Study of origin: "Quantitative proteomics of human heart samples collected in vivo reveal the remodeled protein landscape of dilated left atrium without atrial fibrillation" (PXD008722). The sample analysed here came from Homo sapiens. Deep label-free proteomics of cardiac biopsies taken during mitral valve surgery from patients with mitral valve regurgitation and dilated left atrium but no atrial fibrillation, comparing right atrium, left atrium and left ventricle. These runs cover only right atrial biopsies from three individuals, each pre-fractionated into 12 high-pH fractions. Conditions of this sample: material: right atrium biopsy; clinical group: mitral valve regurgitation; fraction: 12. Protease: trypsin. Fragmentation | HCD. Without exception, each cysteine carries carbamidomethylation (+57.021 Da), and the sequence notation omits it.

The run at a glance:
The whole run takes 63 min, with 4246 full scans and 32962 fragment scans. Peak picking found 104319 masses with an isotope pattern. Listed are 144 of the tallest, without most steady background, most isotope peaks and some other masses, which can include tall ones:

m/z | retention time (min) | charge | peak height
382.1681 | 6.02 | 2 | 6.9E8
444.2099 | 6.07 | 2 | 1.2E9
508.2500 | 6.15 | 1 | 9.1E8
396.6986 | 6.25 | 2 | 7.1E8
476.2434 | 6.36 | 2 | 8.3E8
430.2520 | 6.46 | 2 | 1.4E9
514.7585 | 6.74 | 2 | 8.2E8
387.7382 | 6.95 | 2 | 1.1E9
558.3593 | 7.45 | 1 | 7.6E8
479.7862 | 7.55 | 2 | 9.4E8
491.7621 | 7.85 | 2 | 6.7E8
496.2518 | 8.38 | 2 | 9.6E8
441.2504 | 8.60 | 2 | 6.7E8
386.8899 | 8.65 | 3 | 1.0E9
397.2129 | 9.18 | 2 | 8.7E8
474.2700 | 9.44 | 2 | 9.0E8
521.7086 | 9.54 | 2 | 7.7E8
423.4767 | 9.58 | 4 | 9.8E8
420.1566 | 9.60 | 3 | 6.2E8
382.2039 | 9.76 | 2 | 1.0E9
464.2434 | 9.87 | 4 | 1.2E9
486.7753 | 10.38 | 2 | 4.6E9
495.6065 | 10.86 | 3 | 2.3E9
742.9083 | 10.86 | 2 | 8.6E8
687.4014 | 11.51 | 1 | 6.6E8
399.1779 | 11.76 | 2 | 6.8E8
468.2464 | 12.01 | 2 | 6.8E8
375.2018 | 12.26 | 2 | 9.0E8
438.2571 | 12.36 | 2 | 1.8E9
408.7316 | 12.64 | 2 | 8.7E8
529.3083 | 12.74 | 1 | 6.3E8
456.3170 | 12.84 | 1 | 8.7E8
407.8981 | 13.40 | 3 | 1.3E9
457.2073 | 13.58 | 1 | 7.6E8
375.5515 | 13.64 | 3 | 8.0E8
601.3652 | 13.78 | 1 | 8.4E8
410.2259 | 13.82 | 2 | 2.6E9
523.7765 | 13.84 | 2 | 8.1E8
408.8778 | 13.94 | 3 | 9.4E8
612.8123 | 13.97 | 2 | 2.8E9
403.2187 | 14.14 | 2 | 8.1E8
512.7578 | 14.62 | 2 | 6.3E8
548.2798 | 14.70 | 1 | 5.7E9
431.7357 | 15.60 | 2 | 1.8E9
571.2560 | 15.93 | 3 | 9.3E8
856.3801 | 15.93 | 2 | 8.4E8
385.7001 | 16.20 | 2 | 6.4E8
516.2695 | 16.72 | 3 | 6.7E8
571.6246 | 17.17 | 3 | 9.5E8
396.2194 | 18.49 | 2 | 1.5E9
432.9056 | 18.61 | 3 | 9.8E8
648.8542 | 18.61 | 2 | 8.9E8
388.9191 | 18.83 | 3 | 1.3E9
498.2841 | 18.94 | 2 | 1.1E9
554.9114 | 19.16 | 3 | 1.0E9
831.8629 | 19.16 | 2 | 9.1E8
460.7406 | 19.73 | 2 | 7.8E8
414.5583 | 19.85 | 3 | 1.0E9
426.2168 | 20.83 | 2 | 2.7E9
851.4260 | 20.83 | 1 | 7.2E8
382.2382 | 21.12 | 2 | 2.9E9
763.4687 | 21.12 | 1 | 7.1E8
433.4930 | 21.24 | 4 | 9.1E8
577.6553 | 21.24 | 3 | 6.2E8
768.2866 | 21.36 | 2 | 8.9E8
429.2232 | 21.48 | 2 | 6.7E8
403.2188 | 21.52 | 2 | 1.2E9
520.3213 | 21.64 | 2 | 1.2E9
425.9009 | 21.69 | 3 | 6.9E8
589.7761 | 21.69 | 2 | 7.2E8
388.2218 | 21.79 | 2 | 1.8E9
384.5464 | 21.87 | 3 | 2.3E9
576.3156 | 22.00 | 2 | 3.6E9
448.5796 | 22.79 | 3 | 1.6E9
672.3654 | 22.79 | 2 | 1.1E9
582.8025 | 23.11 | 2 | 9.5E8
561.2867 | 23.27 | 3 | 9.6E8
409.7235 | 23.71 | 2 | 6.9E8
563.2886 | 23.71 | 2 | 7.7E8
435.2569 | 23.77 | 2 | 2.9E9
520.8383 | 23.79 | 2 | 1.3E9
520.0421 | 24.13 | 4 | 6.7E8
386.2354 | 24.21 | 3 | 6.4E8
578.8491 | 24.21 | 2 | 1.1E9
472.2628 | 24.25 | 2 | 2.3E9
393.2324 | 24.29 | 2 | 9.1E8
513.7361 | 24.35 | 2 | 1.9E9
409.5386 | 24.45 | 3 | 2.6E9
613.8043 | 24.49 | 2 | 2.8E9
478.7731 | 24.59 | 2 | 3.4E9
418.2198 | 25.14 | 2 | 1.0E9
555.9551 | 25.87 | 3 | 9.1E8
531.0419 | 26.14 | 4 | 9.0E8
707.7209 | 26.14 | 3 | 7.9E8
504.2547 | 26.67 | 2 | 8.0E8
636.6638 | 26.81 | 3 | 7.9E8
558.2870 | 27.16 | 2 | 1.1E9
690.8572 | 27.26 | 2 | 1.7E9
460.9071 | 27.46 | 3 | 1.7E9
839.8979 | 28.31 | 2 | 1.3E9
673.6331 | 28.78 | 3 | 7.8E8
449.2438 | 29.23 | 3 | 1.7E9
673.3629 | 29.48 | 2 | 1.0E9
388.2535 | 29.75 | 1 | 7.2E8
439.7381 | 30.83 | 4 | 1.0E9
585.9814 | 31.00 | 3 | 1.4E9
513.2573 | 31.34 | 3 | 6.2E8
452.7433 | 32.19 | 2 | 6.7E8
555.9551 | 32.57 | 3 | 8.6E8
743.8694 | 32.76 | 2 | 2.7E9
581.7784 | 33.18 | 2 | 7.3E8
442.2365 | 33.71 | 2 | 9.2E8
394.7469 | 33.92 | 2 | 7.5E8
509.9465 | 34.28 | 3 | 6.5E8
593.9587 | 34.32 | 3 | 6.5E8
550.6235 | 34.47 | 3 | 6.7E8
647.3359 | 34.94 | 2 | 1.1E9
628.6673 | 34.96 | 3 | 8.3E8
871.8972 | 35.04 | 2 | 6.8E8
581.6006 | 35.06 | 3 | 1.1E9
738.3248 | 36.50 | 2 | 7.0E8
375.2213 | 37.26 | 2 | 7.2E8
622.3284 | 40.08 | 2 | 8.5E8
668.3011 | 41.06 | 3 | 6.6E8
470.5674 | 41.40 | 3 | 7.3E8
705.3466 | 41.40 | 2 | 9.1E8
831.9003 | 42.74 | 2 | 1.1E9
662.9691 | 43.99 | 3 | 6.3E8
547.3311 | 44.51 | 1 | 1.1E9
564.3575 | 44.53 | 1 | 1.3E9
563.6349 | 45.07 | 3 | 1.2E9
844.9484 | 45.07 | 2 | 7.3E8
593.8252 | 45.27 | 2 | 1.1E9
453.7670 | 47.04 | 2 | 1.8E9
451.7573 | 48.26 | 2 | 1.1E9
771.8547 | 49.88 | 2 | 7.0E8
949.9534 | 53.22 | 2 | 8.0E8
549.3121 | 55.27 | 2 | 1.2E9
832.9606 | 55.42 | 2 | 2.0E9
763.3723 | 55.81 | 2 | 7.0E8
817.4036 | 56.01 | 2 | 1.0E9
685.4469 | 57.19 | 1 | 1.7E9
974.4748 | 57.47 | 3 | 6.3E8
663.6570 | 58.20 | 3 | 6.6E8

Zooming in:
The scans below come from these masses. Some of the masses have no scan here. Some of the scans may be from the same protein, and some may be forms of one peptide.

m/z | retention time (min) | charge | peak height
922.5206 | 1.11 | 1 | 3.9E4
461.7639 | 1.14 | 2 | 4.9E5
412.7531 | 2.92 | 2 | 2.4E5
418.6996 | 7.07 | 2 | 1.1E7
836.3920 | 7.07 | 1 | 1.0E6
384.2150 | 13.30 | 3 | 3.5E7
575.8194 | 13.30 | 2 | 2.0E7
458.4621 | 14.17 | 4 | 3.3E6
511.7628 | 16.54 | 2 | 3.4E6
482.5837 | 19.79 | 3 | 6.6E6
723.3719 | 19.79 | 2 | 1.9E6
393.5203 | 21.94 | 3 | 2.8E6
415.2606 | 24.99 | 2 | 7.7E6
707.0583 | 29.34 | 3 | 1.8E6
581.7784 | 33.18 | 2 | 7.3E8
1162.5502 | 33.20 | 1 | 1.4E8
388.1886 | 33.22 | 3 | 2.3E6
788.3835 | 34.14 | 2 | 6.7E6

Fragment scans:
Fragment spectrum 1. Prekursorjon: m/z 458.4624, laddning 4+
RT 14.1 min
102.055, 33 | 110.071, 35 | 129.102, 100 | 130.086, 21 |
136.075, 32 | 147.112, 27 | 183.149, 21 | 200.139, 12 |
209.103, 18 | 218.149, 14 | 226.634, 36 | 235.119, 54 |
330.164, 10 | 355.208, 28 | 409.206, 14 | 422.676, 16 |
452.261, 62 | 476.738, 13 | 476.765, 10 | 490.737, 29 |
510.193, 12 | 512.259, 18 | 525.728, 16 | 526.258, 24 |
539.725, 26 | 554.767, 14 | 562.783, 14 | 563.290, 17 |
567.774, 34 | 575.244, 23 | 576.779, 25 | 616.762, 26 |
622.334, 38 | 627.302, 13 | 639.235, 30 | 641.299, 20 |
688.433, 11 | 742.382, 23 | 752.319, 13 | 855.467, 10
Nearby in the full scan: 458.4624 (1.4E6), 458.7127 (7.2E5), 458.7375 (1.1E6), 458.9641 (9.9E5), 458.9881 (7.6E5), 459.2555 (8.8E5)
Matched peaks: 147.112 is y1 +K, 218.149 is y2 +A, 355.208 is y3 +H, 452.261 is y4 +P, 226.634 is y4++, 422.676 is b6++, 539.725 is b8++ +AY, 575.244 is b9++ +A, 129.102 is y1-H2O, 130.086 is y1-NH3, 200.139 is y2-H2O, 563.290 is y5-H2O, 409.206 is b7-H3PO4++, 490.737 is b8-H3PO4++, 526.258 is b9-H3PO4++, 576.779 is b10-H3PO4++, 616.762 is b10-H2O++, 641.299 is b11-H3PO4++, 209.103 is internal-HA, 235.119 is internal-PH, 102.055 is immonium E, 110.071 is immonium H, 136.075 is immonium Y
Plausible peptides:
1. RS(+79.97)SNYRAYATEPHAK - 55%
2. RSS(+79.97)NYRAYATEPHAK - 40%
Localization is not certain.

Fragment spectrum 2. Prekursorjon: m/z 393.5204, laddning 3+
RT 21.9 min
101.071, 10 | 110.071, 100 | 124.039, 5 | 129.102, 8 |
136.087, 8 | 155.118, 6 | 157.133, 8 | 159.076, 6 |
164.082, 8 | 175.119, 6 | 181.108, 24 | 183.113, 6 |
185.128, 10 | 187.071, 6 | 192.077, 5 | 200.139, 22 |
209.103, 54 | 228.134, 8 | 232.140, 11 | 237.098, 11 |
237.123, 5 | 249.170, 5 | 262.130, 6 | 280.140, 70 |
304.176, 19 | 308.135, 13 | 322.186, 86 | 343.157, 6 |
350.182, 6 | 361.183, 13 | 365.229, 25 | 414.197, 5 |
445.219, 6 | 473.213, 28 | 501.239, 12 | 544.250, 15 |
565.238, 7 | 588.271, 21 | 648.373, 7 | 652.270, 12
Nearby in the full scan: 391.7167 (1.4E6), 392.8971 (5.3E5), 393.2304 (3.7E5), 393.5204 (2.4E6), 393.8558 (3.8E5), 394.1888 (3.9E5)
Matched peaks: 175.119 is y1 +R, 232.140 is y2 +G, 361.183 is y3 +E, 565.238 is y5 +GM(+15.99), 652.270 is y6 +S, 228.134 is b2 +NI, 343.157 is b3 +D, 414.197 is b4 +A, 501.239 is y5-CH4SO, 588.271 is y6-CH4SO, 200.139 is a2
Plausible peptides:
1. NIDALSGM(+15.99)EGR - 90%

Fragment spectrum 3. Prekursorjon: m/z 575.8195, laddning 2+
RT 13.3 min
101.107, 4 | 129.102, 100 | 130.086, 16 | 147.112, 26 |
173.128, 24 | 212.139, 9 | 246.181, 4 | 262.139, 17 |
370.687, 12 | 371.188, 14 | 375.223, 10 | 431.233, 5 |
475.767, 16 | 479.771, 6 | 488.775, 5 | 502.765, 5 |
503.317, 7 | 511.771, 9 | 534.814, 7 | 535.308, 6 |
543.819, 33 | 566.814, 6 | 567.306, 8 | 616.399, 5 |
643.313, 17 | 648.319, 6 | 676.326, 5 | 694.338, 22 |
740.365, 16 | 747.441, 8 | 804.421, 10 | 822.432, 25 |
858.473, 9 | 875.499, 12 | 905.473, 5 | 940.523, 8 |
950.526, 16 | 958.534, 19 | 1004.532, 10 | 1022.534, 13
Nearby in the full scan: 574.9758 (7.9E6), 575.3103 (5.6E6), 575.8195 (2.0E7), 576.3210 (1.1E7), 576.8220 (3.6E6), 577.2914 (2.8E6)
Matched peaks: 147.112 is y1 +K, 262.139 is y2 +D, 375.223 is y3 +L, 503.317 is y4 +K, 616.399 is y5 +L, 747.441 is y6 +M, 875.499 is y7 +Q, 1022.534 is y8 +M(+15.99), 511.771 is y8++, 648.319 is b5, 1004.532 is b8 +KLD, 502.765 is b8++, 129.102 is y1-H2O, 130.086 is y1-NH3, 858.473 is y7-NH3, 958.534 is y8-CH4SO, 479.771 is y8-CH4SO++, 212.139 is b2-CH4SO, 940.523 is b8-CH4SO, 101.107 is a1, 543.819 is prec-CH4SO++, 566.814 is prec-H2O++, 567.306 is prec-NH3++
Plausible peptides:
1. KM(+15.99)QMLKLDK - 99%

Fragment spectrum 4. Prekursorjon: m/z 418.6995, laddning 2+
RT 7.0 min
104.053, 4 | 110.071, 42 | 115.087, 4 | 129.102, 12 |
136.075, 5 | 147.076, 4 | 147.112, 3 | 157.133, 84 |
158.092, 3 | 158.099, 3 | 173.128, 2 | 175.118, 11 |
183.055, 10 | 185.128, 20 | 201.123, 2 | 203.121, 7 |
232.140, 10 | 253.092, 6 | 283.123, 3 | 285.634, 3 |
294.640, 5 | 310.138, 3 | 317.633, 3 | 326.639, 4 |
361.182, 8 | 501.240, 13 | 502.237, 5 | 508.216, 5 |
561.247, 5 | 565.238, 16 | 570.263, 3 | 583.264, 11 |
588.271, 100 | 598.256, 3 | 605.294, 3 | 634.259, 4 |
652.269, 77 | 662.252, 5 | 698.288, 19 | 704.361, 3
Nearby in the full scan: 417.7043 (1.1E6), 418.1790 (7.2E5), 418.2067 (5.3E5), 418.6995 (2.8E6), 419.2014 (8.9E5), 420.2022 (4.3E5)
Compared with scan 2, the neutral mass is about 342.15 Da lighter. Recurring here: that scan's y1, y2, y3, y5 and y6.
Matched peaks: 175.118 is y1 +R, 232.140 is y2 +G, 361.182 is y3 +E, 508.216 is y4 +M(+15.99), 565.238 is y5 +G, 283.123 is y5++, 652.269 is y6 +S, 326.639 is y6++, 185.128 is b2 +AL, 158.092 is y1-NH3, 501.240 is y5-CH4SO, 588.271 is y6-CH4SO, 634.259 is y6-H2O, 294.640 is y6-CH4SO++, 317.633 is y6-H2O++, 157.133 is a2, 173.128 is internal-LS-CO, 201.123 is internal-LS, 104.053 is immonium M
Plausible peptides:
1. ALSGM(+15.99)EGR - 99%

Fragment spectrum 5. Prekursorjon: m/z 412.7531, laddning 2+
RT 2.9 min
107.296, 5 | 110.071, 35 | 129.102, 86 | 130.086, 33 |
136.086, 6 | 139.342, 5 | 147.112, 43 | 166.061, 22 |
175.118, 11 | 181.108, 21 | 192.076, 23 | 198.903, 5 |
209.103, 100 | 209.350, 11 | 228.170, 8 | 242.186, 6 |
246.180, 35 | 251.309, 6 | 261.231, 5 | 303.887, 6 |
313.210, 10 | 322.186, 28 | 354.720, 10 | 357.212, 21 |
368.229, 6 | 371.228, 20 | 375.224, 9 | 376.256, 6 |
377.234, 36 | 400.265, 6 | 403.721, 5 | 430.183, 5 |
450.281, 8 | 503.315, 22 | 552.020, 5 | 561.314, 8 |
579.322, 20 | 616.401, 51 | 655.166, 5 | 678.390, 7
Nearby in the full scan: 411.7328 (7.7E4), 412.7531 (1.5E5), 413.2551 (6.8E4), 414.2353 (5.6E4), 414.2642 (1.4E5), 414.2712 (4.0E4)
Matched peaks: 147.112 is y1 +K, 246.180 is y2 +V, 375.224 is y3 +Q(+0.98), 503.315 is y4 +K, 616.401 is y5 +L, 377.234 is y6++ +H, 209.103 is b2 +AH, 322.186 is b3 +L, 450.281 is b4 +K, 579.322 is b5 +Q(+0.98), 678.390 is b6 +V, 129.102 is y1-H2O, 130.086 is y1-NH3, 228.170 is y2-H2O, 357.212 is y3-H2O, 561.314 is b5-H2O, 181.108 is a2, 242.186 is internal-LK, 371.228 is internal-LKQ(+0.98), 110.071 is immonium H
Plausible peptides:
1. AHLKQ(+0.98)VK - 99%

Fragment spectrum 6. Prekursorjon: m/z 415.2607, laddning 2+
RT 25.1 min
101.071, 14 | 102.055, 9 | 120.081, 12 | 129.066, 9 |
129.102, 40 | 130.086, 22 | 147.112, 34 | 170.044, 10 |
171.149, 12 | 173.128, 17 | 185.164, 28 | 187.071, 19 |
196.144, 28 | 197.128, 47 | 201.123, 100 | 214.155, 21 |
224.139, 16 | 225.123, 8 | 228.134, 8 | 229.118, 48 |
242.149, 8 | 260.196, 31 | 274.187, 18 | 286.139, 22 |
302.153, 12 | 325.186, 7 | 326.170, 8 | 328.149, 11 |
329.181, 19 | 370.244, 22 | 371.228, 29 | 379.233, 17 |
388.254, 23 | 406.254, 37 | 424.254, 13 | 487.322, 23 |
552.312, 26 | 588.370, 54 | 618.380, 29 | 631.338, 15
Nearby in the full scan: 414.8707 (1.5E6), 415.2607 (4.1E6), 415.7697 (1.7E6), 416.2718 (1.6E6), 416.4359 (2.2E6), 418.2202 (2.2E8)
Matched peaks: 147.112 is y1 +K, 260.196 is y2 +L, 388.254 is y3 +Q, 487.322 is y4 +V, 588.370 is y5 +T, 242.149 is b2 +QL, 129.102 is y1-H2O, 130.086 is y1-NH3, 370.244 is y3-H2O, 371.228 is y3-NH3, 224.139 is b2-H2O, 225.123 is b2-NH3, 325.186 is b3-H2O, 326.170 is b3-NH3, 424.254 is b4-H2O, 552.312 is b5-H2O, 101.071 is a1, 214.155 is a2, 406.254 is prec-H2O++, 173.128 is internal-TV-CO, 201.123 is internal-TV, 228.134 is internal-VQ, 329.181 is internal-TVQ
Plausible peptides:
1. QLTVQLK - 99%

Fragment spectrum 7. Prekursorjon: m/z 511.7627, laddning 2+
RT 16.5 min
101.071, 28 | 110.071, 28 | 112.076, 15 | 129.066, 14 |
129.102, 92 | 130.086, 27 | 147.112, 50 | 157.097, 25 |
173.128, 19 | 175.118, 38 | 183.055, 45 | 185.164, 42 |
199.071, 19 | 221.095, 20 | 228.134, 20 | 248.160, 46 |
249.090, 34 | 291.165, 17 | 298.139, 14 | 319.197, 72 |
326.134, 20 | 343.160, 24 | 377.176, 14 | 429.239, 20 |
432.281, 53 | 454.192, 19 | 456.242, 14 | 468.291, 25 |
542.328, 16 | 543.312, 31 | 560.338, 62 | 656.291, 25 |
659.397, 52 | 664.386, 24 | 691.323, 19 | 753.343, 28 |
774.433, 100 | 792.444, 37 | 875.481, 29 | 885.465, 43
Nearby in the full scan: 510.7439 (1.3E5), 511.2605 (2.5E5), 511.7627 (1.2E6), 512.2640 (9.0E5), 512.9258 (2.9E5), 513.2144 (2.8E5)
Matched peaks: 147.112 is y1 +K, 248.160 is y2 +T, 319.197 is y3 +A, 432.281 is y4 +I, 560.338 is y5 +Q, 774.433 is y7 +DV, 875.481 is y8 +T, 249.090 is b2 +M(+15.99)T, 129.102 is y1-H2O, 130.086 is y1-NH3, 542.328 is y5-H2O, 543.312 is y5-NH3, 429.239 is y8-H2O++, 221.095 is a2, 228.134 is internal-VQ, 343.160 is internal-DVQ, 456.242 is internal-DVQI, 101.071 is immonium Q
Plausible peptides:
1. M(+15.99)TDVQIATK - 99%

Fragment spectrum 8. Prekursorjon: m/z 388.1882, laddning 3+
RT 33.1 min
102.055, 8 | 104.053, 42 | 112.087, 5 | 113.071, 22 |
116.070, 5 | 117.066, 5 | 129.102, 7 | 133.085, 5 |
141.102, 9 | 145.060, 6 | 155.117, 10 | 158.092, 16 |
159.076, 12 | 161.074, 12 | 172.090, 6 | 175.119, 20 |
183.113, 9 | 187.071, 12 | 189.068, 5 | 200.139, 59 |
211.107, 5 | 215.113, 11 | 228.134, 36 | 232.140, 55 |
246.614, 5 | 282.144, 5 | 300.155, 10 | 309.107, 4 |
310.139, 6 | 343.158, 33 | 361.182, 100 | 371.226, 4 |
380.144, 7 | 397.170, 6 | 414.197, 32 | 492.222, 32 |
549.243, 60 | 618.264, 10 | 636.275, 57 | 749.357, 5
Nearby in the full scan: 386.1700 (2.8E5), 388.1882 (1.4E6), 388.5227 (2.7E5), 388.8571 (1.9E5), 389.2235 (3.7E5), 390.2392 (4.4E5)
Compared with scan 2, this peptide measures about 16.00 Da lighter. Recurring here: that scan's b2, b3, b4, y1, y2 and y3. Shifted by that mass: scan 2's y5 to 549.243, y6 to 636.275.
Matched peaks: 175.119 is y1 +R, 232.140 is y2 +G, 361.182 is y3 +E, 492.222 is y4 +M, 246.614 is y4++, 549.243 is y5 +G, 636.275 is y6 +S, 749.357 is y7 +L, 228.134 is b2 +NI, 343.158 is b3 +D, 414.197 is b4 +A, 158.092 is y1-NH3, 215.113 is y2-NH3, 172.090 is y3-H2O++, 618.264 is y6-H2O, 211.107 is b2-NH3, 397.170 is b4-NH3, 200.139 is a2, 117.066 is internal-SG-CO, 145.060 is internal-SG, 159.076 is internal-DA-CO, 161.074 is internal-GM-CO, 187.071 is internal-DA, 189.068 is internal-GM, 300.155 is internal-IDA, 102.055 is immonium E, 104.053 is immonium M, 112.087 is immonium R-NH3
Plausible peptides:
1. NIDALSGMEGR - 99%

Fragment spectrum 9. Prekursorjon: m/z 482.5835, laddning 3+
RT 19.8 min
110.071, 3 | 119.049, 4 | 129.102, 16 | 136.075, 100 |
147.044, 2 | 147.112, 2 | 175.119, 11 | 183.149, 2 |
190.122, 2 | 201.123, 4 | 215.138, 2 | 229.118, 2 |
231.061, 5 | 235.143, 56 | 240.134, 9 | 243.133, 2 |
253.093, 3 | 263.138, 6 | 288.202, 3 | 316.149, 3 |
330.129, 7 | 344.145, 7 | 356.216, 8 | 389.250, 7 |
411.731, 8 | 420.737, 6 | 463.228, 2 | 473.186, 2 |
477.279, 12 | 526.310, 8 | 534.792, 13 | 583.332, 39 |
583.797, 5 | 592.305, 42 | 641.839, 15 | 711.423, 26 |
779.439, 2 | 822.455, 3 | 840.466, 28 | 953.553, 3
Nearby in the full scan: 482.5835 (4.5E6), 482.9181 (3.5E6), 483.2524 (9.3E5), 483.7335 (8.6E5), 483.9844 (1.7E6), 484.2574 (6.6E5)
Matched peaks: 175.119 is y1 +R, 288.202 is y2 +L, 389.250 is y3 +T, 526.310 is y4 +H, 583.332 is y5 +G, 711.423 is y6 +K, 356.216 is y6++, 840.466 is y7 +E, 420.737 is y7++, 953.553 is y8 +I, 477.279 is y8++, 534.792 is y9++ +D, 592.305 is y10++ +D, 641.839 is y11++ +V, 263.138 is b2 +YV, 822.455 is y7-H2O, 411.731 is y7-H2O++, 583.797 is y10-NH3++, 235.143 is a2, 201.123 is internal-DI-CO, 215.138 is internal-TL, 229.118 is internal-DI, 231.061 is internal-DD, 243.133 is internal-IE, 330.129 is internal-VDD, 344.145 is internal-DDI, 473.186 is internal-DDIE, 110.071 is immonium H, 136.075 is immonium Y
Plausible peptides:
1. YVDDIEKGHTLR - 99%

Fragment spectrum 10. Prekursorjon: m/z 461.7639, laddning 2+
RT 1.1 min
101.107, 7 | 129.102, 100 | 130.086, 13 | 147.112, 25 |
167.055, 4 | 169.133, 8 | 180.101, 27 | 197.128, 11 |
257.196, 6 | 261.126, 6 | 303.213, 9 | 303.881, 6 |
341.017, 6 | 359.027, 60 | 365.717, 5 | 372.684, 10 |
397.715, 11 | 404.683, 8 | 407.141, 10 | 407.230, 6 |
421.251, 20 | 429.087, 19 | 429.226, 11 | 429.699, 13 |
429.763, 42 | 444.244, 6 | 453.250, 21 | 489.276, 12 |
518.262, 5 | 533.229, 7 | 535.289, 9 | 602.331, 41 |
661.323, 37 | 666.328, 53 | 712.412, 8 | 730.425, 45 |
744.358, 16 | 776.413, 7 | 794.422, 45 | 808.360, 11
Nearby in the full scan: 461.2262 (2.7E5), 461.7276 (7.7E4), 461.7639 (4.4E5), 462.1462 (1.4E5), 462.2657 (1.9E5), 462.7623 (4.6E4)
Matched peaks: 147.112 is y1 +K, 407.230 is y3 +M(+15.99)L, 535.289 is y4 +Q, 666.328 is y5 +M, 794.422 is y6 +K, 397.715 is y6++, 257.196 is b2 +KK, 776.413 is b6, 129.102 is y1-H2O, 130.086 is y1-NH3, 518.262 is y4-NH3, 602.331 is y5-CH4SO, 730.425 is y6-CH4SO, 365.717 is y6-CH4SO++, 712.412 is b6-CH4SO, 101.107 is a1, 429.763 is prec-CH4SO++, 453.250 is prec-NH3++, 407.141 is internal-MQM(+15.99)
Plausible peptides:
1. KKMQM(+15.99)LK - 99%

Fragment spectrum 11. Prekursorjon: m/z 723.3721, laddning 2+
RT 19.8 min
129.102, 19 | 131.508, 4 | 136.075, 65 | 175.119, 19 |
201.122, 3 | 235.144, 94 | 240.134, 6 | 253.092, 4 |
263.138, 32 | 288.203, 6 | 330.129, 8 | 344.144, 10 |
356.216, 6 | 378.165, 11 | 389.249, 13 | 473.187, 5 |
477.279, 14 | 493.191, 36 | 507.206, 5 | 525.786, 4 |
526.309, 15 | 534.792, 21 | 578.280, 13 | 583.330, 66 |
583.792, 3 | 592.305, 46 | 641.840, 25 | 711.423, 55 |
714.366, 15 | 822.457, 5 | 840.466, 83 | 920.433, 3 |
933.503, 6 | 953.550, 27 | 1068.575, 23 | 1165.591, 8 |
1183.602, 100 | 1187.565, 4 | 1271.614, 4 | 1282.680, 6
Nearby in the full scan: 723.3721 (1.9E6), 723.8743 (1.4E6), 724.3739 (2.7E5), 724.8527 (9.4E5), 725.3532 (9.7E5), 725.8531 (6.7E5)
Same neutral mass as scan 9, in a different charge state and at about the same time. Recurring here: that scan's y6, y6++, y7, y8, y8++, y9++, y10++ and y11++.
Matched peaks: 175.119 is y1 +R, 288.203 is y2 +L, 389.249 is y3 +T, 526.309 is y4 +H, 583.330 is y5 +G, 711.423 is y6 +K, 356.216 is y6++, 840.466 is y7 +E, 953.550 is y8 +I, 477.279 is y8++, 1068.575 is y9 +D, 534.792 is y9++, 1183.602 is y10 +D, 592.305 is y10++, 1282.680 is y11 +V, 641.840 is y11++, 263.138 is b2 +YV, 378.165 is b3 +D, 493.191 is b4 +D, 920.433 is b8, 1271.614 is b11 +HTL, 822.457 is y7-H2O, 525.786 is y9-H2O++, 1165.591 is y10-H2O, 583.792 is y10-NH3++, 235.144 is a2, 714.366 is prec-H2O++, 330.129 is internal-VDD, 344.144 is internal-DDI, 473.187 is internal-DDIE, 136.075 is immonium Y
Plausible peptides:
1. YVDDIEKGHTLR - 99%

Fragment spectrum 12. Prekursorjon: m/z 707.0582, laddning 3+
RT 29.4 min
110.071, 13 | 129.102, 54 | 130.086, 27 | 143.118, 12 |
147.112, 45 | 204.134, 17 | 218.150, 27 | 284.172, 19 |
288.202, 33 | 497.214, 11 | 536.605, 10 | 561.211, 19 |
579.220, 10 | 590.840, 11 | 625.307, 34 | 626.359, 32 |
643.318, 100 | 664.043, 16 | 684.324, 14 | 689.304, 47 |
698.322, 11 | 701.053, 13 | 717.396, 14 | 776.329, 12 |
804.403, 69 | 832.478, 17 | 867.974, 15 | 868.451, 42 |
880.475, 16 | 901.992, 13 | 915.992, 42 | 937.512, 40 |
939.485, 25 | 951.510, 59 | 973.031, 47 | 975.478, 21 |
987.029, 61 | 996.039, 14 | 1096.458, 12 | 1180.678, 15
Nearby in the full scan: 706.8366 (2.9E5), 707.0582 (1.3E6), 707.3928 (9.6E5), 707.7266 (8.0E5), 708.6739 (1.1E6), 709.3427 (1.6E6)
Matched peaks: 147.112 is y1 +K, 218.150 is y2 +A, 1180.678 is y12, 590.840 is y12++, 626.359 is y13++ +A, 867.974 is y18++, 664.043 is y20+++ +RV, 868.451 is b8, 939.485 is b9 +A, 717.396 is b13++, 880.475 is b17++, 915.992 is b18++ +A, 951.510 is b19++ +A, 987.029 is b20++ +A, 129.102 is y1-H2O, 130.086 is y1-NH3, 701.053 is prec-H2O+++
Plausible peptides:
1. ERVPSVAEAPQLRPAGTAAAK - 90%

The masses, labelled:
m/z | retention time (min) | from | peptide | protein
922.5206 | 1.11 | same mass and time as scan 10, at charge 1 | KKMQM(+15.99)LK | TPM1 (or a close relative)
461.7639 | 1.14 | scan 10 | KKMQM(+15.99)LK | TPM1 (or a close relative)
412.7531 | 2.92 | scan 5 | AHLKQ(+0.98)VK | TNNI3
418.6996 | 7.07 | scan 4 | ALSGM(+15.99)EGR | TNNI3
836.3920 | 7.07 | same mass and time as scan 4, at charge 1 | ALSGM(+15.99)EGR | TNNI3
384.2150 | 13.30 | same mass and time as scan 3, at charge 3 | KM(+15.99)QMLKLDK | TPM1 (or a close relative)
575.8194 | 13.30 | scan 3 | KM(+15.99)QMLKLDK | TPM1 (or a close relative)
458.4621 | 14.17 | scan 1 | RS(+79.97)SNYRAYATEPHAK (site uncertain) | TNNI3
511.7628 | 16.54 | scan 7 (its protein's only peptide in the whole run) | M(+15.99)TDVQIATK | ALPK3 (rests on one peptide)
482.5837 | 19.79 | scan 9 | YVDDIEKGHTLR | KANK2
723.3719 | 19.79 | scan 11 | YVDDIEKGHTLR | KANK2
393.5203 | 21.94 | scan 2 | NIDALSGM(+15.99)EGR | TNNI3
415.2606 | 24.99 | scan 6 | QLTVQLK | KANK2
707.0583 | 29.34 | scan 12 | ERVPSVAEAPQLRPAGTAAAK | KANK2
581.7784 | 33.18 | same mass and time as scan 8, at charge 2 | NIDALSGMEGR | TNNI3
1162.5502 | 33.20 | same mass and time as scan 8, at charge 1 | NIDALSGMEGR | TNNI3
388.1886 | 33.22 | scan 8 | NIDALSGMEGR | TNNI3
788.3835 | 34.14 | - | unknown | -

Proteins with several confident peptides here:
- Scans 1, 2, 4, 5 and 8: 4 peptides of Troponin I, cardiac muscle (TNNI3, P19429). These scans cover residues 22-36, 171-177 and 194-204 of its 210 residues.
- Scans 3 and 10: 2 peptides of Tropomyosin alpha-1 chain (TPM1, P09493). These scans cover residues 6-15 of its 284 residues. Each could also come from a close relative.
- Scans 6, 9, 11 and 12: 3 peptides of KN motif and ankyrin repeat domain-containing protein 2 (KANK2, Q63ZY3). These scans cover residues 49-60, 225-231 and 536-556 of its 851 residues.